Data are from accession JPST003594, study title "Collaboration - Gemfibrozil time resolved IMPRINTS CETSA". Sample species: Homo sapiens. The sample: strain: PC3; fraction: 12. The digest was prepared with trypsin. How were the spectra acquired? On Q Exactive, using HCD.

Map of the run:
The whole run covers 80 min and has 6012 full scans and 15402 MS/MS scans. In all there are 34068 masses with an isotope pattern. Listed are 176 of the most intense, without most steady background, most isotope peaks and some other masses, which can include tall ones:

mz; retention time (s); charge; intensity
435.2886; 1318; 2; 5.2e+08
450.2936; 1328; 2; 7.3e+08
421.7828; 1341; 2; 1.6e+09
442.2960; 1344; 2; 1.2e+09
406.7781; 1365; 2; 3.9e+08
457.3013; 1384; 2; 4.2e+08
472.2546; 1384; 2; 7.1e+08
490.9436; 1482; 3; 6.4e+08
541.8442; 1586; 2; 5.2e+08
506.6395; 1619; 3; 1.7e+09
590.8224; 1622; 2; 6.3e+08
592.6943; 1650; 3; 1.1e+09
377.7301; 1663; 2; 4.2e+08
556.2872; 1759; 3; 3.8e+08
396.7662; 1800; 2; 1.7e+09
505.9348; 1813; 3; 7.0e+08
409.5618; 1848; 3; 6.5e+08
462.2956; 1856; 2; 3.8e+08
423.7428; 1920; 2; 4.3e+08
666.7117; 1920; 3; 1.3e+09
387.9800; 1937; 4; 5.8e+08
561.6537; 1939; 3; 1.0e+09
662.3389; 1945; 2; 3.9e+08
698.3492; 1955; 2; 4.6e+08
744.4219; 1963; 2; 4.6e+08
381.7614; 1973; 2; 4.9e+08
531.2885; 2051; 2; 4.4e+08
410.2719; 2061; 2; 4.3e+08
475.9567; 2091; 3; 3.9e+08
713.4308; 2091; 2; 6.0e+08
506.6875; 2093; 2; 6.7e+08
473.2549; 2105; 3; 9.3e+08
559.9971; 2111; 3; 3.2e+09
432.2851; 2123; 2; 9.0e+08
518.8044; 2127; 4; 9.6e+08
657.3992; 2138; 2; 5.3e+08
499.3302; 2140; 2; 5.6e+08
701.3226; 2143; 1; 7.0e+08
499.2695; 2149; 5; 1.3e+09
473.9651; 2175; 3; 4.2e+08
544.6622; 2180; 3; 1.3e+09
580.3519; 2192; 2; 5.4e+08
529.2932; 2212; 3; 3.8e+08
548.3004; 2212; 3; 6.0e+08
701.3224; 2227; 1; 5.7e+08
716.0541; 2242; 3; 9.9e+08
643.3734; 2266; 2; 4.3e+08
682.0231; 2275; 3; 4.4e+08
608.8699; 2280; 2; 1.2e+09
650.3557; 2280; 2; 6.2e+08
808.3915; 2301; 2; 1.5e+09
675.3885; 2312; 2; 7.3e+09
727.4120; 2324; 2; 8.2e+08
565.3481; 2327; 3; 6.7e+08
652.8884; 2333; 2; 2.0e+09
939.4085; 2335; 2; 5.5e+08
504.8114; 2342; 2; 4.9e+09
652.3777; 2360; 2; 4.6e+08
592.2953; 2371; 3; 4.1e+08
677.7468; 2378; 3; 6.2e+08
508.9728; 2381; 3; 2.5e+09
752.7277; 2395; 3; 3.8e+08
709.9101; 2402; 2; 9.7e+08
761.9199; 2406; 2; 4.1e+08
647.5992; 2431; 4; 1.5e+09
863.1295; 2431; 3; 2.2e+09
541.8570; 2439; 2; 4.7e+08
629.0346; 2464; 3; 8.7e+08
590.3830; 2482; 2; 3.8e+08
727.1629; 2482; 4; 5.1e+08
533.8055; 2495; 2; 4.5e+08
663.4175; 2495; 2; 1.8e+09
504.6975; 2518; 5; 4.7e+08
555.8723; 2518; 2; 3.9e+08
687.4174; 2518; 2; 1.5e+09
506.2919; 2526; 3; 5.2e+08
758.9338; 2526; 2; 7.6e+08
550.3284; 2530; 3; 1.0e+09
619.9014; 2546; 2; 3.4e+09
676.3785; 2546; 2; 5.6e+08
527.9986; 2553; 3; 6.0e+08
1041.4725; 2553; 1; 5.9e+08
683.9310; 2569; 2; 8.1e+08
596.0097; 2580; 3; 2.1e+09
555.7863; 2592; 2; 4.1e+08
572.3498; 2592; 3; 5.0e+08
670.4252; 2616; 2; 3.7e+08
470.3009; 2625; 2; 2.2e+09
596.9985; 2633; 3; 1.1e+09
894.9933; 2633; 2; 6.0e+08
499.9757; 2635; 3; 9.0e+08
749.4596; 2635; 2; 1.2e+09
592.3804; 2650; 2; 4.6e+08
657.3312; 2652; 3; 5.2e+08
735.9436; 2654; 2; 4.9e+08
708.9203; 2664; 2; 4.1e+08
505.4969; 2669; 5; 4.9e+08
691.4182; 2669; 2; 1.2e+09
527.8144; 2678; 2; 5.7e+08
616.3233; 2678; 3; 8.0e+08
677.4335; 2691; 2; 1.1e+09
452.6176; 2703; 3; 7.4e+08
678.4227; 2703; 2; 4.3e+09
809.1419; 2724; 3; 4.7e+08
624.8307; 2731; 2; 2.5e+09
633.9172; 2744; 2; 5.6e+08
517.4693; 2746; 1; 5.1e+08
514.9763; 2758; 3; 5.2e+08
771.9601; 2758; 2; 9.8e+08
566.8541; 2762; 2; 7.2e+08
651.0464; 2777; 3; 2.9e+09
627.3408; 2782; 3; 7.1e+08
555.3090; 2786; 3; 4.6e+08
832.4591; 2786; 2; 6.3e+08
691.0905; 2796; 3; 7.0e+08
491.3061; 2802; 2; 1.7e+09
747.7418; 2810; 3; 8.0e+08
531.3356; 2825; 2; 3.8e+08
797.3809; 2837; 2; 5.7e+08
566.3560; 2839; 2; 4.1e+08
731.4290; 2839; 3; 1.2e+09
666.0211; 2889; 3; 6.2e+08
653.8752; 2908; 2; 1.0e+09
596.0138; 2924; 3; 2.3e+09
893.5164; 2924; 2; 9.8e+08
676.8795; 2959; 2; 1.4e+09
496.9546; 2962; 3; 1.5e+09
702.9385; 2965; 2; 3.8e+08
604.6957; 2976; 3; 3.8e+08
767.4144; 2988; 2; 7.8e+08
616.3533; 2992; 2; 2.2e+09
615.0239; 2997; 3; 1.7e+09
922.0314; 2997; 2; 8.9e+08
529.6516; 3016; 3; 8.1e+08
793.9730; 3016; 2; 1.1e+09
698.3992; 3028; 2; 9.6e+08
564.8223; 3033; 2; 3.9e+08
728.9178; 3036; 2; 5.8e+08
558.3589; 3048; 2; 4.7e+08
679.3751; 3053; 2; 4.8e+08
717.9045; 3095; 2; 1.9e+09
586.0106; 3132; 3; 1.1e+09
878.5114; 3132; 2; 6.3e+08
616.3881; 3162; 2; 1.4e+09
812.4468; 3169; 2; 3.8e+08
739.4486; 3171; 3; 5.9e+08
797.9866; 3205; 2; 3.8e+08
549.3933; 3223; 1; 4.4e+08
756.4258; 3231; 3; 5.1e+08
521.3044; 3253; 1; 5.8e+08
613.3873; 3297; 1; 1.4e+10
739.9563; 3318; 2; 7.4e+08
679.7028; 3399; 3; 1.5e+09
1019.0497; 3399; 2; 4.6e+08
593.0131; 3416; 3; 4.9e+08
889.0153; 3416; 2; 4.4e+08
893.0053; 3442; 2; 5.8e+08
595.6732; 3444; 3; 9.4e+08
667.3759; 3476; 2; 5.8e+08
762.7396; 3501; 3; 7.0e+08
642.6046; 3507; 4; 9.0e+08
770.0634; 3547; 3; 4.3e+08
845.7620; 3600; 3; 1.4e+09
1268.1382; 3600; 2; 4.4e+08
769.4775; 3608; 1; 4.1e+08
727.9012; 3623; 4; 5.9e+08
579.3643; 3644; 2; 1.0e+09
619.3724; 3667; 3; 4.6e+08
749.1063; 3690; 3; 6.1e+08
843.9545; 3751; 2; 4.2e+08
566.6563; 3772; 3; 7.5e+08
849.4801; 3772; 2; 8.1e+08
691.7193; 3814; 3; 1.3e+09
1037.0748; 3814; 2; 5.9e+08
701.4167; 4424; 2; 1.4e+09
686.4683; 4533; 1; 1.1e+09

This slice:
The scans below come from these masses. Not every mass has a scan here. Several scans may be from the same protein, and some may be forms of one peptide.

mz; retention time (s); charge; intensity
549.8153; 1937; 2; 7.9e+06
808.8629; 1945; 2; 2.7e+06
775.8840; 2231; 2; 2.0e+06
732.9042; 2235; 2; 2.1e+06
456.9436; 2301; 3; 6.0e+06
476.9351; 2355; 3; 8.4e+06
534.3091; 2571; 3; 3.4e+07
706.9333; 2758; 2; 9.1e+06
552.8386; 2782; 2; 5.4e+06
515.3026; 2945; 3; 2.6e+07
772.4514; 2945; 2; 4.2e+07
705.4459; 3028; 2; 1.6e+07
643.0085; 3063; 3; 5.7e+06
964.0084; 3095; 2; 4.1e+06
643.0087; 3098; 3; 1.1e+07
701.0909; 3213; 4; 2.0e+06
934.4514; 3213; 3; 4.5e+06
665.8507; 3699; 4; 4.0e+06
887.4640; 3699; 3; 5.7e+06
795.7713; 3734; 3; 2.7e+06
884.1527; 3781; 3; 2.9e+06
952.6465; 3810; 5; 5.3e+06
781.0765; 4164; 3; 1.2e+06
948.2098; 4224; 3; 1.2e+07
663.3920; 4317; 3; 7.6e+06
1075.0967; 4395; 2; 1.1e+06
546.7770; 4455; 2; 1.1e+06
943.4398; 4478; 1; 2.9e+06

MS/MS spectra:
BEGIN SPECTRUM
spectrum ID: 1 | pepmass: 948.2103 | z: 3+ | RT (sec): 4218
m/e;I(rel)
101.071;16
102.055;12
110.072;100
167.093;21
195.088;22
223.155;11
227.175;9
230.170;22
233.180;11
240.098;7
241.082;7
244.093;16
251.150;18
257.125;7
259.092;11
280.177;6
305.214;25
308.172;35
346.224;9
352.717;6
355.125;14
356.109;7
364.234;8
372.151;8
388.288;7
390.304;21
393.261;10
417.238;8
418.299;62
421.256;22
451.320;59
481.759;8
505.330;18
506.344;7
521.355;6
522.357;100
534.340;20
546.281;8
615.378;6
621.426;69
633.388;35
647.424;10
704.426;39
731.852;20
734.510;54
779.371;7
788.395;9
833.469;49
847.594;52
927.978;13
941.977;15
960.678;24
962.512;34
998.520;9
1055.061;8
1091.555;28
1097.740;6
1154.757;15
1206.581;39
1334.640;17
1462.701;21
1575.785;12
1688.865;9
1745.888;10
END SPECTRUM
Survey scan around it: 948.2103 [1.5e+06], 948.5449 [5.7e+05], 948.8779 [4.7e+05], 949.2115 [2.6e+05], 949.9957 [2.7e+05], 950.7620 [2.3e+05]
Call: (+304.21)-ISQAEEEDQQLLGHLLLVAK(+304.21) (confidence 0.99)
From: Adenosine 5'-monophosphoramidase HINT2 (HINT2, Q9BX68)
Peak assignments: 451.320 -> y1, 522.357 -> y2, 621.426 -> y3, 734.510 -> y4, 847.594 -> y5, 960.678 -> y6, 1097.740 -> y7, 1154.757 -> y8, 418.299 -> b1, 505.330 -> b2, 633.388 -> b3, 704.426 -> b4, 833.469 -> b5, 962.512 -> b6, 1091.555 -> b7, 1206.581 -> b8, 1334.640 -> b9, 1462.701 -> b10, 1575.785 -> b11, 1688.865 -> b12, 1745.888 -> b13, 941.977 -> b14++, 998.520 -> b15++, 1055.061 -> b16++, 615.378 -> b3-H2O, 390.304 -> a1, 167.093 -> int(GH-CO), 195.088 -> int(GH), 223.155 -> int(HL-CO), 227.175 -> int(LL), 241.082 -> int(EE-H2O), 244.093 -> int(DQ), 251.150 -> int(HL), 257.125 -> int(QQ), 259.092 -> int(EE), 308.172 -> int(LGH), 364.234 -> int(HLL), 372.151 -> int(DQQ), 421.256 -> int(LLGH), 101.071 -> imm. Q, 102.055 -> imm. E, 110.072 -> imm. H, 305.214 -> tag ion

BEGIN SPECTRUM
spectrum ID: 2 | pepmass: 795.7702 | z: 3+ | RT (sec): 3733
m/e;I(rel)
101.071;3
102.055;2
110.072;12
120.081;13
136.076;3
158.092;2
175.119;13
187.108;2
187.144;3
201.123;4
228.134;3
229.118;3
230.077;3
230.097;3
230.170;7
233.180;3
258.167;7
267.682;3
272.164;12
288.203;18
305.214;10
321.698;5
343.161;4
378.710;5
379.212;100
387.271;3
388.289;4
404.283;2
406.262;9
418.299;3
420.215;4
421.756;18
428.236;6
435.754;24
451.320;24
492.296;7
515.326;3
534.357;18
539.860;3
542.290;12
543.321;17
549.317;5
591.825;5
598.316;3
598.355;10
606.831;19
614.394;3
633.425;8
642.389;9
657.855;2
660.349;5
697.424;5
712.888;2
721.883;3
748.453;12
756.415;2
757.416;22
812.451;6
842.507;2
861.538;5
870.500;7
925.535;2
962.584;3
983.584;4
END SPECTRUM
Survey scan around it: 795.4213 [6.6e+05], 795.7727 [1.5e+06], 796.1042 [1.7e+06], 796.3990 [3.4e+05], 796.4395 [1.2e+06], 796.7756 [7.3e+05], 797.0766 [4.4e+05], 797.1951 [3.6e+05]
Call: (+304.21)-THVDILNDFTLDVM(+15.99)K(+304.21) (confidence 0.99)
From: Uridine 5'-monophosphate synthase (UMPS, P11172)
Peak assignments: 451.320 -> y1, 598.355 -> y2, 697.424 -> y3, 812.451 -> y4, 925.535 -> y5, 406.262 -> b1, 543.321 -> b2, 272.164 -> b2++, 642.389 -> b3, 321.698 -> b3++, 757.416 -> b4, 379.212 -> b4++, 870.500 -> b5, 435.754 -> b5++, 983.584 -> b6, 492.296 -> b6++, 549.317 -> b7++, 606.831 -> b8++, 534.357 -> y2-CH4SO, 633.425 -> y3-CH4SO, 748.453 -> y4-CH4SO, 861.538 -> y5-CH4SO, 962.584 -> y6-CH4SO, 598.316 -> b8-NH3++, 721.883 -> b10-H2O++, 515.326 -> a2, 614.394 -> a3, 842.507 -> a5, 201.123 -> int(DI-CO), 228.134 -> int(LN), 229.118 -> int(DI), 230.077 -> int(ND), 343.161 -> int(LND), 110.072 -> imm. H, 120.081 -> imm. F, 305.214 -> tag ion

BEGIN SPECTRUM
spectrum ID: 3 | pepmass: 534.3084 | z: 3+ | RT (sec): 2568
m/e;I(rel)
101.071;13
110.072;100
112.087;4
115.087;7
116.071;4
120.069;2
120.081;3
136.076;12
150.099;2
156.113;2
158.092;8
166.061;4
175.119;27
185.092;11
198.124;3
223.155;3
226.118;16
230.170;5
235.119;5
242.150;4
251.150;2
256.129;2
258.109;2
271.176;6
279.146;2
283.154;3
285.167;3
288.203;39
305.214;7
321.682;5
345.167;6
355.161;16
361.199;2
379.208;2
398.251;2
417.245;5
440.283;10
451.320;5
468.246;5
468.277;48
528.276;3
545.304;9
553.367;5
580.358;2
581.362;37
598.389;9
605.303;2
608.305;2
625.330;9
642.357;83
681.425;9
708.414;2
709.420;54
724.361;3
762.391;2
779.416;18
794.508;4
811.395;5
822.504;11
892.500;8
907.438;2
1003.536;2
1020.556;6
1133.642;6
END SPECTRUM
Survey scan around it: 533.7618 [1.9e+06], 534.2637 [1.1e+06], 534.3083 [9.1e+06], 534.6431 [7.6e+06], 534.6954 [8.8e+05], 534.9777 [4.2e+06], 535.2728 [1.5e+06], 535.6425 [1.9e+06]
Call: (+304.21)-YLQIHPQELR (confidence 0.99)
From: DNA damage-binding protein 1 (DDB1, Q16531)
Peak assignments: 175.119 -> y1, 288.203 -> y2, 417.245 -> y3, 545.304 -> y4, 642.357 -> y5, 321.682 -> y5++, 779.416 -> y6, 892.500 -> y7, 1020.556 -> y8, 1133.642 -> y9, 468.277 -> b1, 581.362 -> b2, 709.420 -> b3, 822.504 -> b4, 158.092 -> y1-NH3, 271.176 -> y2-NH3, 528.276 -> y4-NH3, 625.330 -> y5-NH3, 762.391 -> y6-NH3, 1003.536 -> y8-NH3, 440.283 -> a1, 553.367 -> a2, 681.425 -> a3, 794.508 -> a4, 198.124 -> int(PQ-CO), 223.155 -> int(IH-CO), 226.118 -> int(PQ), 235.119 -> int(HP), 242.150 -> int(LQ), 251.150 -> int(IH), 258.109 -> int(QE), 355.161 -> int(PQE), 379.208 -> int(QIH), 468.246 -> int(PQEL), 101.071 -> imm. Q, 110.072 -> imm. H, 112.087 -> imm. R-NH3, 136.076 -> imm. Y, 305.214 -> tag ion

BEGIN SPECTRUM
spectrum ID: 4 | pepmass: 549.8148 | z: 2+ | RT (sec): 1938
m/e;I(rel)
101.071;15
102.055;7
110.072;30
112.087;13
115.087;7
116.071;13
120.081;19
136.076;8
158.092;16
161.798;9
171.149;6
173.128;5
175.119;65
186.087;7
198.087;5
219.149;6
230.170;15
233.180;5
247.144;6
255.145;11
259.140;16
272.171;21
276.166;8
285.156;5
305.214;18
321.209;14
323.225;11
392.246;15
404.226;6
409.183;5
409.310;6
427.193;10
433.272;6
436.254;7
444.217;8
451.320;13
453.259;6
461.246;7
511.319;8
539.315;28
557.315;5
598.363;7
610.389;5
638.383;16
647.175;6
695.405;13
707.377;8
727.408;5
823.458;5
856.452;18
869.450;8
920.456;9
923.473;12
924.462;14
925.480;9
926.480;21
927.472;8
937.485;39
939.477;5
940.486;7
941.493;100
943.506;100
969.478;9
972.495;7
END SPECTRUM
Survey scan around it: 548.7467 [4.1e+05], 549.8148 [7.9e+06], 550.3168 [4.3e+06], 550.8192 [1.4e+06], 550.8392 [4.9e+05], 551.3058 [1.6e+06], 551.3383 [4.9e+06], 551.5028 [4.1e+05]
Call: (+304.21)-SFVGQTR (confidence 0.99)
From: DNA damage-binding protein 1 (DDB1, Q16531)
Peak assignments: 175.119 -> y1, 276.166 -> y2, 404.226 -> y3, 461.246 -> y4, 707.377 -> y6, 392.246 -> b1, 539.315 -> b2, 638.383 -> b3, 695.405 -> b4, 823.458 -> b5, 158.092 -> y1-NH3, 259.140 -> y2-NH3, 444.217 -> y4-NH3, 511.319 -> a2, 610.389 -> a3, 285.156 -> int(VGQ), 101.071 -> imm. Q, 112.087 -> imm. R-NH3, 120.081 -> imm. F, 305.214 -> tag ion

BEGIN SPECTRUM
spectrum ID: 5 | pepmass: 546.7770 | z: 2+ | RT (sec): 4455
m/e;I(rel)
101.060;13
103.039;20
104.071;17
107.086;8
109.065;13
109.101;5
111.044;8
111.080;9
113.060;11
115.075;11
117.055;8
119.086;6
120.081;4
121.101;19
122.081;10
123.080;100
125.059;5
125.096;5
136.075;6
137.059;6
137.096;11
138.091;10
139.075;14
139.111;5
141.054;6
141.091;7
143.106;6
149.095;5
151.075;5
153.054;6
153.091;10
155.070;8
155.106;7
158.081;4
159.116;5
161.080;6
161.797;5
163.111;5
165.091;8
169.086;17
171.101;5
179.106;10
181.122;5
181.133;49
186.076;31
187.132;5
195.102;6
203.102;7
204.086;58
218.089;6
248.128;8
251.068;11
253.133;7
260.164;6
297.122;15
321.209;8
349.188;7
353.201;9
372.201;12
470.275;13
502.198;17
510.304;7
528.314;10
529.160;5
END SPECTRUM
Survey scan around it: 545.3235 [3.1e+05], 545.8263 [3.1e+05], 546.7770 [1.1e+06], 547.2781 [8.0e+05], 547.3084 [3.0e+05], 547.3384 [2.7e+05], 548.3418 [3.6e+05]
Call: none found

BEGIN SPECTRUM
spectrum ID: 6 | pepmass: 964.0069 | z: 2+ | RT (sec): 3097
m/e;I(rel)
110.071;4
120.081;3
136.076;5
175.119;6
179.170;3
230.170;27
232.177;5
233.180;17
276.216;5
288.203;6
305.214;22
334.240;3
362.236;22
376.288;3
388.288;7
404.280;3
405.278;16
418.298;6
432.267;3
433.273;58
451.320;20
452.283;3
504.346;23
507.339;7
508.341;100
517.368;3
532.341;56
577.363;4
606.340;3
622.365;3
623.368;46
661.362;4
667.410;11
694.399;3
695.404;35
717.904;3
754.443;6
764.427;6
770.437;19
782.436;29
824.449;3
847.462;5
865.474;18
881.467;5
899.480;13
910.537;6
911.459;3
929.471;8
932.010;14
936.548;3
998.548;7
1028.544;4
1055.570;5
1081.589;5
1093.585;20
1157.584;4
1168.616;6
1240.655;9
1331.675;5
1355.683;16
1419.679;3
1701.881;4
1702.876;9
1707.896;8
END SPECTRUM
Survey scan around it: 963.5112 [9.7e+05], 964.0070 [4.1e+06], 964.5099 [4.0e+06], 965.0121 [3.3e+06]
Call: (+304.21)-GAVYSM(+15.99)VEFN(+0.98)GK(+304.21) (confidence 0.99)
From: DNA damage-binding protein 1 (DDB1, Q16531)
Peak assignments: 451.320 -> y1, 508.341 -> y2, 623.368 -> y3, 770.437 -> y4, 899.480 -> y5, 998.548 -> y6, 362.236 -> b1, 433.273 -> b2, 532.341 -> b3, 695.404 -> b4, 782.436 -> b5, 929.471 -> b6, 1028.544 -> b7, 1157.584 -> b8, 1419.679 -> b10, 606.340 -> y3-NH3, 881.467 -> y5-H2O, 1081.589 -> y7-CH4SO, 1168.616 -> y8-CH4SO, 1331.675 -> y9-CH4SO, 764.427 -> b5-H2O, 865.474 -> b6-CH4SO, 911.459 -> b6-H2O, 1093.585 -> b8-CH4SO, 1240.655 -> b9-CH4SO, 1355.683 -> b10-CH4SO, 334.240 -> a1, 405.278 -> a2, 504.346 -> a3, 667.410 -> a4, 754.443 -> a5, 932.010 -> precursor-CH4SO++, 120.081 -> imm. F, 136.076 -> imm. Y, 305.214 -> tag ion

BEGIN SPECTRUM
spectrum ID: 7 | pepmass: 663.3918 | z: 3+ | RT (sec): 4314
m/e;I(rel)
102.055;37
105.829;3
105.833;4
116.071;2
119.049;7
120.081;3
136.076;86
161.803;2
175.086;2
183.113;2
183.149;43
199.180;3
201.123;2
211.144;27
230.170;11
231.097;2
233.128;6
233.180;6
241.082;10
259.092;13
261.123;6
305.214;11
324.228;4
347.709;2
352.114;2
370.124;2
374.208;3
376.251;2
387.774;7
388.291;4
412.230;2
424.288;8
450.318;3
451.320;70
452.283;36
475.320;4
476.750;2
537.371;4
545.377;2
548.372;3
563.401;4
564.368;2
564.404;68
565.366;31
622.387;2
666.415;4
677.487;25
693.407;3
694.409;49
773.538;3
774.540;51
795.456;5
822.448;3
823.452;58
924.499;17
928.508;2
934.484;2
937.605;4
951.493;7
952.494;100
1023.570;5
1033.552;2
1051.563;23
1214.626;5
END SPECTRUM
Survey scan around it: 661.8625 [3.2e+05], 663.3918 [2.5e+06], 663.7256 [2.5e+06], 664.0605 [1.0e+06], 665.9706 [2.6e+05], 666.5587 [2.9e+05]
Call: (+304.21)-FLEEEVYPLLK(+304.21) (confidence 0.99)
From: Adenylosuccinate lyase (ADSL, P30566)
Peak assignments: 451.320 -> y1, 564.404 -> y2, 677.487 -> y3, 774.540 -> y4, 387.774 -> y4++, 937.605 -> y5, 452.283 -> b1, 565.366 -> b2, 694.409 -> b3, 823.452 -> b4, 952.494 -> b5, 1051.563 -> b6, 1214.626 -> b7, 934.484 -> b5-H2O, 1033.552 -> b6-H2O, 424.288 -> a1, 537.371 -> a2, 666.415 -> a3, 795.456 -> a4, 924.499 -> a5, 1023.570 -> a6, 183.149 -> int(PL-CO), 211.144 -> int(PL), 231.097 -> int(EE-CO), 233.128 -> int(YP-CO), 241.082 -> int(EE-H2O), 259.092 -> int(EE), 261.123 -> int(YP), 324.228 -> int(PLL), 374.208 -> int(YPL), 102.055 -> imm. E, 120.081 -> imm. F, 136.076 -> imm. Y, 305.214 -> tag ion

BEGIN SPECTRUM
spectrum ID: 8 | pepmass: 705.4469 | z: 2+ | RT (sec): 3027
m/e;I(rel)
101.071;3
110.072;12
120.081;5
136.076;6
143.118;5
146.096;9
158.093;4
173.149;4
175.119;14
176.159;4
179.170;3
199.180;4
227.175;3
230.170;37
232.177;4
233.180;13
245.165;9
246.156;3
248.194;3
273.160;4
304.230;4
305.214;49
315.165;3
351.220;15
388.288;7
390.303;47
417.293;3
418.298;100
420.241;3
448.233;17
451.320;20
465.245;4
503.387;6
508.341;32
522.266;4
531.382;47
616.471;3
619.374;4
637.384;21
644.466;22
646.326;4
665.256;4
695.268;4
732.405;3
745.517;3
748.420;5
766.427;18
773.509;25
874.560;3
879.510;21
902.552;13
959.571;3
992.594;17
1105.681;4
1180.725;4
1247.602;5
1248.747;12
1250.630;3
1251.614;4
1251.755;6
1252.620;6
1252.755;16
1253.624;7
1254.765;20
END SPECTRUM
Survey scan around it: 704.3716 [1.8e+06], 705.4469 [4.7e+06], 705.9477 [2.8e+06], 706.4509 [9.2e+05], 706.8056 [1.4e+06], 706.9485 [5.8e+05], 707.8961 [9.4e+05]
Call: (+304.21)-LLLEEGK(+304.21) (confidence 0.45) / (+304.21)-LLLEGEK(+304.21) (confidence 0.25)
These differ by one swap of neighbours.
Peak assignments (best match): 451.320 -> y1, 508.341 -> y2, 637.384 -> y3, 766.427 -> y4, 879.510 -> y5, 992.594 -> y6, 418.298 -> b1, 531.382 -> b2, 644.466 -> b3, 773.509 -> b4, 902.552 -> b5, 959.571 -> b6, 619.374 -> y3-H2O, 748.420 -> y4-H2O, 390.303 -> a1, 503.387 -> a2, 616.471 -> a3, 745.517 -> a4, 874.560 -> a5, 199.180 -> int(LL-CO), 227.175 -> int(LL), 305.214 -> tag ion

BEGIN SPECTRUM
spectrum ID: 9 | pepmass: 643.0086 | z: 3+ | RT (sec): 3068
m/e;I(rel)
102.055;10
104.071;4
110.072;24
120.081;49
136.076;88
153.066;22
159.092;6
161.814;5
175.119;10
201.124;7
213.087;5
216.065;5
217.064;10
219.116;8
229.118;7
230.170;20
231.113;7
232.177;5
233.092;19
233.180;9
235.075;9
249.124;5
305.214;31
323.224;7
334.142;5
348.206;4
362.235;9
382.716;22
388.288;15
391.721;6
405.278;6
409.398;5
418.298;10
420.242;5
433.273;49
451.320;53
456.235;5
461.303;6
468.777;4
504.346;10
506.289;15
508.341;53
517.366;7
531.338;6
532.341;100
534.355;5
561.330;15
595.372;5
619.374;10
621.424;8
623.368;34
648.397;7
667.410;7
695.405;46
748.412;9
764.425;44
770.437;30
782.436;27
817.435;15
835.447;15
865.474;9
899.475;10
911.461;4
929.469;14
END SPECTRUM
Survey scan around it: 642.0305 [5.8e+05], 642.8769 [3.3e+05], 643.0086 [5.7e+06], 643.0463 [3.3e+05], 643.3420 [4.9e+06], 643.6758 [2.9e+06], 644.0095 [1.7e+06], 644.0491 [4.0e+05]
The same neutral mass as scan 6, at another charge and at about the same time. Recurring here: scan 6's b4, b5, b6, y1, y2, y3, y4 and y5.
Call: (+304.21)-GAVYSM(+15.99)VEFN(+0.98)GK(+304.21) (confidence 0.99)
From: DNA damage-binding protein 1 (DDB1, Q16531)
Peak assignments: 451.320 -> y1, 508.341 -> y2, 623.368 -> y3, 770.437 -> y4, 899.475 -> y5, 362.235 -> b1, 433.273 -> b2, 532.341 -> b3, 695.405 -> b4, 782.436 -> b5, 929.469 -> b6, 764.425 -> b5-H2O, 865.474 -> b6-CH4SO, 911.461 -> b6-H2O, 405.278 -> a2, 504.346 -> a3, 667.410 -> a4, 201.124 -> int(VE-CO), 217.064 -> int(SM(+15.99)-H2O), 229.118 -> int(VE), 235.075 -> int(SM(+15.99)), 334.142 -> int(SM(+15.99)V), 102.055 -> imm. E, 120.081 -> imm. F, 136.076 -> imm. Y, 305.214 -> tag ion

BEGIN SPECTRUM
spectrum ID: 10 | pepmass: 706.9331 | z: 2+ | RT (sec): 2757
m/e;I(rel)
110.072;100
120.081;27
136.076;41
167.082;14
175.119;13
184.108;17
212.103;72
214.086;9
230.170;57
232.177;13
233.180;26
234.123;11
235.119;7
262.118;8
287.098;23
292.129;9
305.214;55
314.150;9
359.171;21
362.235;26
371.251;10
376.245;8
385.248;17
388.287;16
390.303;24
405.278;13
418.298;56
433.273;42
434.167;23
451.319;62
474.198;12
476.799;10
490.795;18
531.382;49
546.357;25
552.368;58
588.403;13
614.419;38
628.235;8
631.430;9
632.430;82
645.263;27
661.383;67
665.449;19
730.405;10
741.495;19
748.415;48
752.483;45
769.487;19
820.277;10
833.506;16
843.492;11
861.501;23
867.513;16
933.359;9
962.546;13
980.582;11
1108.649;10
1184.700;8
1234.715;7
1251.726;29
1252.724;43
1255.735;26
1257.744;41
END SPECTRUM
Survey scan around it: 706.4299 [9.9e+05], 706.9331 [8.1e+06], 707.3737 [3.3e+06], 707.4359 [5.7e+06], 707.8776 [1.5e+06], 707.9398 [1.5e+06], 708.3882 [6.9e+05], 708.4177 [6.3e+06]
Call: (+304.21)-GALDSITK(+304.21) (confidence 0.99)
From: Laminin subunit beta-1 (LAMB1, P07942)
Peak assignments: 451.319 -> y1, 552.368 -> y2, 665.449 -> y3, 752.483 -> y4, 867.513 -> y5, 490.795 -> y6++, 362.235 -> b1, 433.273 -> b2, 546.357 -> b3, 661.383 -> b4, 748.415 -> b5, 861.501 -> b6, 962.546 -> b7, 730.405 -> b5-H2O, 843.492 -> b6-H2O, 405.278 -> a2, 833.506 -> a6, 305.214 -> tag ion

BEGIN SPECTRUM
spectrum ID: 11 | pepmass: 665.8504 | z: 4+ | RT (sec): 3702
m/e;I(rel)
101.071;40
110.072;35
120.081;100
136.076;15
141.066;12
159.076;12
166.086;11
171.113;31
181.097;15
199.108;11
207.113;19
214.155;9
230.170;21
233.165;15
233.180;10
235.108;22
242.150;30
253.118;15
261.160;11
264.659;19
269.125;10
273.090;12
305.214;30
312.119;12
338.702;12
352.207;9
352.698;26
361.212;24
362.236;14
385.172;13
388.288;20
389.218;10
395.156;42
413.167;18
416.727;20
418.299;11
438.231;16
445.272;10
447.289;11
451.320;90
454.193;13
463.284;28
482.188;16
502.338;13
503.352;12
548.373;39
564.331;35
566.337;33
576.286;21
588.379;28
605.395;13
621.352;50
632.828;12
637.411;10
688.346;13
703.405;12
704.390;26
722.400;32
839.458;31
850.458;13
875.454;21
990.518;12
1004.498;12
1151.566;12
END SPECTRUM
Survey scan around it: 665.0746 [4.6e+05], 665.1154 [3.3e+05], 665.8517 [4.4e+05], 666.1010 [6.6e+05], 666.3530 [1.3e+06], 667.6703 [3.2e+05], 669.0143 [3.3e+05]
Call: (+304.21)-GTTGTQASFLQLFEGDDHK(+304.21) (confidence 0.99)
From: Adenylosuccinate lyase (ADSL, P30566)
Peak assignments: 451.320 -> y1, 588.379 -> y2, 703.405 -> y3, 352.207 -> y3++, 875.454 -> y5, 438.231 -> y5++, 1004.498 -> y6, 1151.566 -> y7, 576.286 -> y7++, 632.828 -> y8++, 362.236 -> b1, 463.284 -> b2, 564.331 -> b3, 621.352 -> b4, 722.400 -> b5, 850.458 -> b6, 688.346 -> y9-NH3++, 445.272 -> b2-H2O, 704.390 -> b5-H2O, 990.518 -> b8-H2O, 141.066 -> int(TG-H2O), 159.076 -> int(TG), 207.113 -> int(SF-CO), 214.155 -> int(LQ-CO), 233.165 -> int(FL-CO), 235.108 -> int(SF), 242.150 -> int(LQ), 261.160 -> int(FL), 389.218 -> int(FLQ), 101.071 -> imm. Q, 110.072 -> imm. H, 120.081 -> imm. F, 305.214 -> tag ion

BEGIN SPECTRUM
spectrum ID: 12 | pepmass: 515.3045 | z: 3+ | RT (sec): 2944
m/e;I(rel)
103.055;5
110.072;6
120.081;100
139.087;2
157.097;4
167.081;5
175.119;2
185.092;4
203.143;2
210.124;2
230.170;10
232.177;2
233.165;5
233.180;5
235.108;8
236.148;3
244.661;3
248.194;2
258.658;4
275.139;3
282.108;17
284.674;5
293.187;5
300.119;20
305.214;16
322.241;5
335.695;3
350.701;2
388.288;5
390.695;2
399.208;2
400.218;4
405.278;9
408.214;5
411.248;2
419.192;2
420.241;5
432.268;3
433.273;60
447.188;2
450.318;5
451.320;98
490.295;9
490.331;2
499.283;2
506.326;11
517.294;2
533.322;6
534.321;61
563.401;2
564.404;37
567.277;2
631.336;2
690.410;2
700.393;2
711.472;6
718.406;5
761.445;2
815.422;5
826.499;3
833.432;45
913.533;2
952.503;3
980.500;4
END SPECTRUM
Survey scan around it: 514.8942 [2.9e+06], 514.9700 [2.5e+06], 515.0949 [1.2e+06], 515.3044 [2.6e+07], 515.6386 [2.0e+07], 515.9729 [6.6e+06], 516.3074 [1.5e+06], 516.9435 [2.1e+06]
Call: (+304.21)-QTPSDFLK(+304.21) (confidence 0.99)
From: U6 snRNA-associated Sm-like protein LSm6 (LSM6, P62312)
Peak assignments: 451.320 -> y1, 564.404 -> y2, 711.472 -> y3, 826.499 -> y4, 913.533 -> y5, 433.273 -> b1, 534.321 -> b2, 718.406 -> b4, 833.432 -> b5, 980.500 -> b6, 517.294 -> b2-NH3, 700.393 -> b4-H2O, 815.422 -> b5-H2O, 405.278 -> a1, 506.326 -> a2, 690.410 -> a4, 952.503 -> a6, 157.097 -> int(PS-CO), 167.081 -> int(PS-H2O), 185.092 -> int(PS), 282.108 -> int(PSD-H2O), 300.119 -> int(PSD), 447.188 -> int(PSDF), 120.081 -> imm. F, 305.214 -> tag ion

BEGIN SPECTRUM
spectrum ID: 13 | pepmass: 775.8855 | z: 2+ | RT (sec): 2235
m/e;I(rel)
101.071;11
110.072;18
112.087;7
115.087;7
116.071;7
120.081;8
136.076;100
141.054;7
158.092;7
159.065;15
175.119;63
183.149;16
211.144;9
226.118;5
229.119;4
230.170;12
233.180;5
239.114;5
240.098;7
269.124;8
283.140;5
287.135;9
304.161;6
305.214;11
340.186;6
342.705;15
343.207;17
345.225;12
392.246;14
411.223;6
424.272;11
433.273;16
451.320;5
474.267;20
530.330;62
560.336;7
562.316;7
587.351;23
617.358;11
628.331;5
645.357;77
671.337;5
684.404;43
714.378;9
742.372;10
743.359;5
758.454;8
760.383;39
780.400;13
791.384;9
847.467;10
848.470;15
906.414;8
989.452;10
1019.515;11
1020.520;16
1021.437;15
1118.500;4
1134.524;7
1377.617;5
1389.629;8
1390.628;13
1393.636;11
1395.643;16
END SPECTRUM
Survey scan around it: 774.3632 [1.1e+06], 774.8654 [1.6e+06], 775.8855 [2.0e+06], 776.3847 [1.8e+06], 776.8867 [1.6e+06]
Call: (+304.21)-QEGGDN(+0.98)DLIER (confidence 0.99)
From: Adenylosuccinate lyase (ADSL, P30566)
Peak assignments: 175.119 -> y1, 304.161 -> y2, 530.330 -> y4, 645.357 -> y5, 760.383 -> y6, 989.452 -> y9, 1118.500 -> y10, 433.273 -> b1, 562.316 -> b2, 791.384 -> b5, 906.414 -> b6, 1021.437 -> b7, 1134.524 -> b8, 158.092 -> y1-NH3, 287.135 -> y2-NH3, 628.331 -> y5-NH3, 742.372 -> y6-H2O, 743.359 -> y6-NH3, 101.071 -> imm. Q, 112.087 -> imm. R-NH3, 305.214 -> tag ion

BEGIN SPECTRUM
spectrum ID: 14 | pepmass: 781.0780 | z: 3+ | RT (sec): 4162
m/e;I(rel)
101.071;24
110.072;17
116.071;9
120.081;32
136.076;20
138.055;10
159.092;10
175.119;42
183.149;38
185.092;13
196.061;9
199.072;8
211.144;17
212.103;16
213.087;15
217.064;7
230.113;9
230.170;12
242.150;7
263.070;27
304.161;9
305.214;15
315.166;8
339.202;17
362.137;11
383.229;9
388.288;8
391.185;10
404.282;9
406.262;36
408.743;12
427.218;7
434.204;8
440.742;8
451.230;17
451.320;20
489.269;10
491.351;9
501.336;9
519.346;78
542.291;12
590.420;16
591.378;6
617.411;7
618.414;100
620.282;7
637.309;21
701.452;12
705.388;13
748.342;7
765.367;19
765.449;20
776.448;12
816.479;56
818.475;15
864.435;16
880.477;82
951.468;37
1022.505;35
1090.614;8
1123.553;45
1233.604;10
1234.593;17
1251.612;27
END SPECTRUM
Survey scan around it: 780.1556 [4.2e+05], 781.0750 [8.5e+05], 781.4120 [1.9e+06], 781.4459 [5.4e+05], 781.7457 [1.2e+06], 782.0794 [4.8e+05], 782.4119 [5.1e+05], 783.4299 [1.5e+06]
Call: (+304.21)-TLVM(+15.99)DPLQTASVQWFER (confidence 0.99)
From: Adenylosuccinate lyase (ADSL, P30566)
Peak assignments: 175.119 -> y1, 304.161 -> y2, 451.230 -> y3, 637.309 -> y4, 765.367 -> y5, 864.435 -> y6, 951.468 -> y7, 1022.505 -> y8, 1123.553 -> y9, 1251.612 -> y10, 406.262 -> b1, 519.346 -> b2, 618.414 -> b3, 765.449 -> b4, 880.477 -> b5, 1090.614 -> b7, 434.204 -> y3-NH3, 620.282 -> y4-NH3, 748.342 -> y5-NH3, 1233.604 -> y10-H2O, 1234.593 -> y10-NH3, 501.336 -> b2-H2O, 701.452 -> b4-CH4SO, 816.479 -> b5-CH4SO, 491.351 -> a2, 590.420 -> a3, 183.149 -> int(PL-CO), 185.092 -> int(DP-CO), 211.144 -> int(PL), 212.103 -> int(QT-H2O), 213.087 -> int(DP), 230.113 -> int(QT), 242.150 -> int(LQ), 263.070 -> int(M(+15.99)D), 315.166 -> int(SVQ), 339.202 -> int(PLQ), 362.137 -> int(VM(+15.99)D), 101.071 -> imm. Q, 120.081 -> imm. F, 159.092 -> imm. W, 305.214 -> tag ion

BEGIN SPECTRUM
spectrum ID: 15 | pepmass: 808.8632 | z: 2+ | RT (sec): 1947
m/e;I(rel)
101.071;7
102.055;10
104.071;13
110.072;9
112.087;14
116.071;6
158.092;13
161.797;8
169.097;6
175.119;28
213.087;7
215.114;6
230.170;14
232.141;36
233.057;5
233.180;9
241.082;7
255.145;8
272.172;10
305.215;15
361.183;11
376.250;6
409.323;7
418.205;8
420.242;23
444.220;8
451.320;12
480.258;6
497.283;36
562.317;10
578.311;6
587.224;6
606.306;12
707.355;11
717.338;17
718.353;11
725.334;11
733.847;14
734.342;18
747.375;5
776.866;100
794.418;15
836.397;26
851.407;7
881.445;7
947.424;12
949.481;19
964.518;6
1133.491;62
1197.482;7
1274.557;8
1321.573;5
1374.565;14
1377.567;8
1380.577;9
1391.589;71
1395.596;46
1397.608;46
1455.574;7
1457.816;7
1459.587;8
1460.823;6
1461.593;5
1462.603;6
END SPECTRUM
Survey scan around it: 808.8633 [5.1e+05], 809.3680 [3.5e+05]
Call: (+304.21)-N(+0.98)GETELC(+57.02)M(+15.99)EGR (confidence 0.99)
From: Activator of 90 kDa heat shock protein ATPase homolog 1 (AHSA1, O95433)
Peak assignments: 175.119 -> y1, 232.141 -> y2, 361.183 -> y3, 1197.482 -> y10, 420.242 -> b1, 606.306 -> b3, 707.355 -> b4, 836.397 -> b5, 949.481 -> b6, 158.092 -> y1-NH3, 215.114 -> y2-NH3, 444.220 -> y4-CH4SO, 717.338 -> y6-CH4SO, 947.424 -> y8-CH4SO, 1133.491 -> y10-CH4SO, 578.311 -> a3, 776.866 -> precursor-CH4SO++, 102.055 -> imm. E, 112.087 -> imm. R-NH3, 305.215 -> tag ion

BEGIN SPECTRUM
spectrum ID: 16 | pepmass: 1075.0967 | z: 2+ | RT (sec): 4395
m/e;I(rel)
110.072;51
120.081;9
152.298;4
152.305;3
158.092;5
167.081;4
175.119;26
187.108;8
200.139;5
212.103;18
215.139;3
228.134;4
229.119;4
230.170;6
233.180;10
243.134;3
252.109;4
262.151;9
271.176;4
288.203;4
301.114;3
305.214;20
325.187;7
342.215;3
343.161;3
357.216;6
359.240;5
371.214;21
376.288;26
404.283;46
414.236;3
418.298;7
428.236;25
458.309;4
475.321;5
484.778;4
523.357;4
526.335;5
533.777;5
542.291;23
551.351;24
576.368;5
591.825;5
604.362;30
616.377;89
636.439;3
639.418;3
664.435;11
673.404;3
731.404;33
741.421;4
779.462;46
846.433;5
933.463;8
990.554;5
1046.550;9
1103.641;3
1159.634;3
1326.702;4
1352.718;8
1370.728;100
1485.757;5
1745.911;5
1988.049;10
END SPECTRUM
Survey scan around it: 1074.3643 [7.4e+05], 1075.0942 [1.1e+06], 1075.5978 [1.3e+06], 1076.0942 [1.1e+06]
Call: (+304.21)-VFLDPNILSDDGTVALR (confidence 0.99)
From: Prolyl endopeptidase (PREP, P48147)
Peak assignments: 175.119 -> y1, 288.203 -> y2, 359.240 -> y3, 458.309 -> y4, 616.377 -> y6, 731.404 -> y7, 846.433 -> y8, 933.463 -> y9, 1046.550 -> y10, 1159.634 -> y11, 1370.728 -> y13, 1485.757 -> y14, 1745.911 -> y16, 404.283 -> b1, 551.351 -> b2, 664.435 -> b3, 779.462 -> b4, 990.554 -> b6, 1103.641 -> b7, 158.092 -> y1-NH3, 271.176 -> y2-NH3, 342.215 -> y3-NH3, 1352.718 -> y13-H2O, 376.288 -> a1, 523.357 -> a2, 636.439 -> a3, 200.139 -> int(NI-CO), 212.103 -> int(PN), 228.134 -> int(NI), 229.119 -> int(LD), 325.187 -> int(PNI), 120.081 -> imm. F, 305.214 -> tag ion

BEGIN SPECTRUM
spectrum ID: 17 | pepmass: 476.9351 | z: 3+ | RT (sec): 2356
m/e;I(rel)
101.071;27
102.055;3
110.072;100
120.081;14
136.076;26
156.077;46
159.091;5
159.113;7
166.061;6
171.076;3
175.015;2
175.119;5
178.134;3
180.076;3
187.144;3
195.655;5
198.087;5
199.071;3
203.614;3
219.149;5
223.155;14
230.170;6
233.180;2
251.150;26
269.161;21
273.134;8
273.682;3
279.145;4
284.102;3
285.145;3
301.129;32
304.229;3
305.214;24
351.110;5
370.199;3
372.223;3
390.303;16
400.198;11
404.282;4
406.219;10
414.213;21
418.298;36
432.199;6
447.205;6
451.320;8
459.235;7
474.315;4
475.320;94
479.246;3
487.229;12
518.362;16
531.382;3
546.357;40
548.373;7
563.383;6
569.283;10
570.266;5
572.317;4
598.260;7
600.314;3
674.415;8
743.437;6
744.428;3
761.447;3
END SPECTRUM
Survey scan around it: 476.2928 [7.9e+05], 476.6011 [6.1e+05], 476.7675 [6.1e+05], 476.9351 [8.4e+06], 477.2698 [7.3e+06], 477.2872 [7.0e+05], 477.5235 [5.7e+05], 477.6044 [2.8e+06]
Call: (+304.21)-LGAQSVYHLH (confidence 0.99)
From: Adenosine 5'-monophosphoramidase HINT2 (HINT2, Q9BX68)
Peak assignments: 156.077 -> y1, 269.161 -> y2, 406.219 -> y3, 203.614 -> y3++, 569.283 -> y4, 285.145 -> y4++, 418.298 -> b1, 475.320 -> b2, 546.357 -> b3, 674.415 -> b4, 761.447 -> b5, 251.150 -> y2-H2O, 743.437 -> b5-H2O, 744.428 -> b5-NH3, 390.303 -> a1, 518.362 -> a3, 273.134 -> int(YH-CO), 301.129 -> int(YH), 400.198 -> int(VYH), 414.213 -> int(YHL), 487.229 -> int(SVYH), 101.071 -> imm. Q, 110.072 -> imm. H, 136.076 -> imm. Y, 305.214 -> tag ion

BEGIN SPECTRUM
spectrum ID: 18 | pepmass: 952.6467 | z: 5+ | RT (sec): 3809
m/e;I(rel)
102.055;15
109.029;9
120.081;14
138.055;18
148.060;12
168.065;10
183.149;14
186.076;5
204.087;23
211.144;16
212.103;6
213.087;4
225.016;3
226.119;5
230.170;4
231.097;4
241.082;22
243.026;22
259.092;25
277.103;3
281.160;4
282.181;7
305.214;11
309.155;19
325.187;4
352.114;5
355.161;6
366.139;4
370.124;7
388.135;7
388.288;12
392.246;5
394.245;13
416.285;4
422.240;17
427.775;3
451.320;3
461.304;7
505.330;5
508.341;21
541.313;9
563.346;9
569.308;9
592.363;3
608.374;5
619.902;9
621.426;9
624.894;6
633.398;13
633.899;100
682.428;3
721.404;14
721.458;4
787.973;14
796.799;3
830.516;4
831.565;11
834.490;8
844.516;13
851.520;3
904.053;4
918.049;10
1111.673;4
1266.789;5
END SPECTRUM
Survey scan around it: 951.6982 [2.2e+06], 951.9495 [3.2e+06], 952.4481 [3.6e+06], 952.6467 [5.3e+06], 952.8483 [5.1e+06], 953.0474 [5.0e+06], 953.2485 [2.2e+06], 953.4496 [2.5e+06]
Call: (+304.21)-SISEIK(+304.21)PPNLFPLAPQEITHC(+57.02)HDEDDDEEEEEEEE with an M+1 precursor (confidence 0.90)
From: Cytosolic purine 5'-nucleotidase (NT5C2, P49902)
Peak assignments: 148.060 -> y1, 277.103 -> y2, 392.246 -> b1, 505.330 -> b2, 592.363 -> b3, 721.404 -> b4, 834.490 -> b5, 1266.789 -> b6, 633.899 -> b6++, 682.428 -> b7++, 787.973 -> b9++, 844.516 -> b10++, 918.049 -> b11++, 259.092 -> y2-H2O, 388.135 -> y3-H2O, 624.894 -> b6-H2O++, 282.181 -> int(PLA), 309.155 -> int(PPN), 325.187 -> int(PNL), 355.161 -> int(PQE), 422.240 -> int(PPNL), 569.308 -> int(PPNLF), 102.055 -> imm. E, 120.081 -> imm. F, 305.214 -> tag ion

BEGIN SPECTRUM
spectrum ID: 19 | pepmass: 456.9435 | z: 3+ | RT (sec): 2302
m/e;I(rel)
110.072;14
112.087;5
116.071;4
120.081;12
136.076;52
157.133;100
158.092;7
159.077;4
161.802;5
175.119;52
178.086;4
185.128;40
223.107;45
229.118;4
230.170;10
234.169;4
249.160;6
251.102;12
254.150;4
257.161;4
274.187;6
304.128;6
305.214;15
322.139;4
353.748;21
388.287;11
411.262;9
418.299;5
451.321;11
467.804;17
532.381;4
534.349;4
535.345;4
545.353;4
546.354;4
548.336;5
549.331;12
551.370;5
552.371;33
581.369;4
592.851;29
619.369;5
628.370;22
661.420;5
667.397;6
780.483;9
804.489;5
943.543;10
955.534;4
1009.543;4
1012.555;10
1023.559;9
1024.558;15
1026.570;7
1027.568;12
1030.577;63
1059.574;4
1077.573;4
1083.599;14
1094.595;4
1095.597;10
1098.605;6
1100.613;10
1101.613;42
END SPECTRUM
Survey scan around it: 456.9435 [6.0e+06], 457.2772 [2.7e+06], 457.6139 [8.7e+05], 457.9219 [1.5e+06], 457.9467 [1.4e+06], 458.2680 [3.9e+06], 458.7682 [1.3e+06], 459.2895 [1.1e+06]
Call: LASYLDK(+304.21)VR (confidence 0.99)
From: Keratin, type I cytoskeletal 14 (KRT14, P02533) (or a close relative), a common contaminant
Peak assignments: 175.119 -> y1, 274.187 -> y2, 353.748 -> y3++, 411.262 -> y4++, 467.804 -> y5++, 549.331 -> y6++, 592.851 -> y7++, 628.370 -> y8++, 185.128 -> b2, 158.092 -> y1-NH3, 257.161 -> y2-NH3, 804.489 -> y4-NH3, 619.369 -> y8-H2O++, 254.150 -> b3-H2O, 157.133 -> a2, 159.077 -> int(AS), 223.107 -> int(SY-CO), 229.118 -> int(LD), 251.102 -> int(SY), 304.128 -> int(ASY-H2O), 322.139 -> int(ASY), 532.381 -> int(K(+304.21)V), 548.336 -> int(DK(+304.21)), 661.420 -> int(LDK(+304.21)), 112.087 -> imm. R-NH3, 136.076 -> imm. Y, 305.214 -> tag ion

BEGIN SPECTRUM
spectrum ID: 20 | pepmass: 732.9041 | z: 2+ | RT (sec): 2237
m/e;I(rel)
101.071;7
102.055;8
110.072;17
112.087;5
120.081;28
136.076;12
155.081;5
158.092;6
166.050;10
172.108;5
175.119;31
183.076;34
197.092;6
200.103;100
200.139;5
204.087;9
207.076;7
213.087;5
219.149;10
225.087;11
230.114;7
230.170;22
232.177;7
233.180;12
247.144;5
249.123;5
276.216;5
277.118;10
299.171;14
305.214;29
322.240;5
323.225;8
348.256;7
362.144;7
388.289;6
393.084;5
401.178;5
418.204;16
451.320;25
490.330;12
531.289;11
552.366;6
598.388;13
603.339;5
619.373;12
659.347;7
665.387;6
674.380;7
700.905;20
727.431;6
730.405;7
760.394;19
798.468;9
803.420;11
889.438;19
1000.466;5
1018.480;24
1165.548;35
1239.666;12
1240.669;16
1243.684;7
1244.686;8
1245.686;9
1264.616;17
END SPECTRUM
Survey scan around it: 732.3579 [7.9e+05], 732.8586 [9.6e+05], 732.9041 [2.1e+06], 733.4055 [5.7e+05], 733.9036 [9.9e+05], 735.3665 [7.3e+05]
Call: (+304.21)-M(+15.99)NTAEFK(+304.21) (confidence 0.50) / (+304.21)-NM(+15.99)TAEFK(+304.21) (confidence 0.20)
The evidence is split between these peptides.
Peak assignments (best match): 451.320 -> y1, 598.388 -> y2, 727.431 -> y3, 798.468 -> y4, 603.339 -> b3-CH4SO, 674.380 -> b4-CH4SO, 803.420 -> b5-CH4SO, 700.905 -> precursor-CH4SO++, 102.055 -> imm. E, 120.081 -> imm. F, 305.214 -> tag ion

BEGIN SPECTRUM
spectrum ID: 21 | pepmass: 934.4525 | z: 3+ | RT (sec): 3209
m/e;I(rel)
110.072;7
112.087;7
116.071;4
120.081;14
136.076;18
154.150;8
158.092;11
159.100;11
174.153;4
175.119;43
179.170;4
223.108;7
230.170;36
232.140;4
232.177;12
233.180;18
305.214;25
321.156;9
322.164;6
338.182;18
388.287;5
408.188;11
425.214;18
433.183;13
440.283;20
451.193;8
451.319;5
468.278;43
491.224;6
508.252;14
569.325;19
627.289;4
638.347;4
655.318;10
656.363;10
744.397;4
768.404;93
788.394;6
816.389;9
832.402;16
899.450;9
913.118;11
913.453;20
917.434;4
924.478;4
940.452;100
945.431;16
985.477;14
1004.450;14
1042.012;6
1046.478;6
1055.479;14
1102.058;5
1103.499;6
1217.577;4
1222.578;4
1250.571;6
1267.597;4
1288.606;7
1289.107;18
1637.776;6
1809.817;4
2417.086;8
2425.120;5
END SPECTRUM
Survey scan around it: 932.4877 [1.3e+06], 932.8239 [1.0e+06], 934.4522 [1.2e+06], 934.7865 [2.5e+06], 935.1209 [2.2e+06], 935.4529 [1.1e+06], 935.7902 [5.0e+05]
Call: (+304.21)-YTSC(+57.02)ETGFK(+304.21)DGDLFM(+15.99)SYR (confidence 0.99)
From: Cytosolic purine 5'-nucleotidase (NT5C2, P49902)
Peak assignments: 175.119 -> y1, 338.182 -> y2, 425.214 -> y3, 832.402 -> y6, 1004.450 -> y8, 468.278 -> b1, 569.325 -> b2, 656.363 -> b3, 816.389 -> b4, 945.431 -> b5, 1046.478 -> b6, 1103.499 -> b7, 1250.571 -> b8, 899.450 -> b10++, 985.477 -> b12++, 1042.012 -> b13++, 158.092 -> y1-NH3, 321.156 -> y2-NH3, 408.188 -> y3-NH3, 508.252 -> y4-CH4SO, 655.318 -> y5-CH4SO, 768.404 -> y6-CH4SO, 940.452 -> y8-CH4SO, 1055.479 -> y9-CH4SO, 638.347 -> b3-H2O, 440.283 -> a1, 788.394 -> a4, 917.434 -> a5, 1222.578 -> a8, 913.118 -> precursor-CH4SO+++, 112.087 -> imm. R-NH3, 120.081 -> imm. F, 136.076 -> imm. Y, 305.214 -> tag ion, 913.453 -> precursor-CH4SO+++ 13C

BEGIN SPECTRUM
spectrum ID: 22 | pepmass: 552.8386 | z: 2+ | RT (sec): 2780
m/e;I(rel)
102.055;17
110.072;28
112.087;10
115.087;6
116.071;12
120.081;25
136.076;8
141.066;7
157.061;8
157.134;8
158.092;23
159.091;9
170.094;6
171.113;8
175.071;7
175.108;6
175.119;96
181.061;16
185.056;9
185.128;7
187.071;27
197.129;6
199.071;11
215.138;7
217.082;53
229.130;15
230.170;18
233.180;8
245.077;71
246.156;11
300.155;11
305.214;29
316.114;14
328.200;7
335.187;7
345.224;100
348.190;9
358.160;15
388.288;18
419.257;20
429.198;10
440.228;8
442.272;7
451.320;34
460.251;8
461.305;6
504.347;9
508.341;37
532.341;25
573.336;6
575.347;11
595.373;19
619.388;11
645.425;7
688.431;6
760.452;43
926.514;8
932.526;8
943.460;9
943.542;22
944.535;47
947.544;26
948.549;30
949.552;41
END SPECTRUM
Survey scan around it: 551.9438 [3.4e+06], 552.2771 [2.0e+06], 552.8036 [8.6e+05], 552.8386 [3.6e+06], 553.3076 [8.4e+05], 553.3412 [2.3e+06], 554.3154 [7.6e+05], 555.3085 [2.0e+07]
Call: (+304.21)-NILDVAR (confidence 0.50) / (+304.21)-NLLDVAR (confidence 0.50)
The I/L forms fit the peaks equally well.
From: Porphobilinogen deaminase (HMBS, P08397) (or a close relative)
Peak assignments (best match): 175.119 -> y1, 246.156 -> y2, 345.224 -> y3, 460.251 -> y4, 573.336 -> y5, 419.257 -> b1, 532.341 -> b2, 645.425 -> b3, 760.452 -> b4, 158.092 -> y1-NH3, 229.130 -> y2-NH3, 328.200 -> y3-NH3, 504.347 -> a2, 112.087 -> imm. R-NH3, 305.214 -> tag ion

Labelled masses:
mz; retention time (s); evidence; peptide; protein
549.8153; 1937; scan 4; (+304.21)-SFVGQTR; DDB1
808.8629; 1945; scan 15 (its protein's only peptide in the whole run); (+304.21)-N(+0.98)GETELC(+57.02)M(+15.99)EGR; AHSA1 (rests on one peptide)
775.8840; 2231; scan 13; (+304.21)-QEGGDN(+0.98)DLIER; ADSL
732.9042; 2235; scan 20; (+304.21)-M(+15.99)NTAEFK(+304.21) (uncertain); -
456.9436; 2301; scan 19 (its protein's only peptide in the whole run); LASYLDK(+304.21)VR; KRT14 (or a close relative), a contaminant (rests on one peptide)
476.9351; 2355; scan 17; (+304.21)-LGAQSVYHLH; HINT2
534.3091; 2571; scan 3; (+304.21)-YLQIHPQELR; DDB1
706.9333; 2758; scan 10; (+304.21)-GALDSITK(+304.21); LAMB1
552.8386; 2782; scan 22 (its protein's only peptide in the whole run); (+304.21)-NILDVAR (I or L uncertain); HMBS (or a close relative) (rests on one peptide)
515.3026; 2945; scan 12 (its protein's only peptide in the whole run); (+304.21)-QTPSDFLK(+304.21); LSM6 (rests on one peptide)
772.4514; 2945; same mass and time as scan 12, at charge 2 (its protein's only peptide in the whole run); (+304.21)-QTPSDFLK(+304.21); LSM6 (rests on one peptide)
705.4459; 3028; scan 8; (+304.21)-LLLEEGK(+304.21) (only a guess); -
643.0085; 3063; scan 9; (+304.21)-GAVYSM(+15.99)VEFN(+0.98)GK(+304.21); DDB1
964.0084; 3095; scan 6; (+304.21)-GAVYSM(+15.99)VEFN(+0.98)GK(+304.21); DDB1
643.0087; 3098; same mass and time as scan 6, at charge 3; (+304.21)-GAVYSM(+15.99)VEFN(+0.98)GK(+304.21); DDB1
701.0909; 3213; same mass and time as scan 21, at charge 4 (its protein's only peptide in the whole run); (+304.21)-YTSC(+57.02)ETGFK(+304.21)DGDLFM(+15.99)SYR; NT5C2 (rests on one peptide)
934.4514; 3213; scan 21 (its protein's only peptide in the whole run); (+304.21)-YTSC(+57.02)ETGFK(+304.21)DGDLFM(+15.99)SYR; NT5C2 (rests on one peptide)
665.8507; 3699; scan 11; (+304.21)-GTTGTQASFLQLFEGDDHK(+304.21); ADSL
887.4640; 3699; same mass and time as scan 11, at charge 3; (+304.21)-GTTGTQASFLQLFEGDDHK(+304.21); ADSL
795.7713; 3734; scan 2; (+304.21)-THVDILNDFTLDVM(+15.99)K(+304.21); UMPS
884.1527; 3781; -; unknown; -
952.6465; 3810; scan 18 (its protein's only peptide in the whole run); (+304.21)-SISEIK(+304.21)PPNLFPLAPQEITHC(+57.02)HDEDDDEEEEEEEE with an M+1 precursor; NT5C2 (rests on one peptide)
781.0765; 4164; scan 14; (+304.21)-TLVM(+15.99)DPLQTASVQWFER; ADSL
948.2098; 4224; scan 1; (+304.21)-ISQAEEEDQQLLGHLLLVAK(+304.21); HINT2
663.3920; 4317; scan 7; (+304.21)-FLEEEVYPLLK(+304.21); ADSL
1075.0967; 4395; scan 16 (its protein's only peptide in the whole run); (+304.21)-VFLDPNILSDDGTVALR; PREP (rests on one peptide)
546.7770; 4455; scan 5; unknown; -
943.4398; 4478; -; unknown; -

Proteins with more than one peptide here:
- Scans 1 and 17: 2 peptides of Adenosine 5'-monophosphoramidase HINT2 (HINT2, Q9BX68). These scans cover residues 100-119 and 140-149 of its 163 residues.
- Scans 3, 4, 6 and 9: 3 peptides of DNA damage-binding protein 1 (DDB1, Q16531). These scans cover residues 428-434, 518-527 and 868-879 of its 1140 residues.
- Scans 7, 11, 13 and 14: 4 peptides of Adenylosuccinate lyase (ADSL, P30566). These scans cover residues 200-218, 313-329, 416-426 and 460-470 of its 484 residues.
- Scans 18 and 21: 2 peptides of Cytosolic purine 5'-nucleotidase (NT5C2, P49902). These scans cover residues 178-195 and 527-561 of its 561 residues.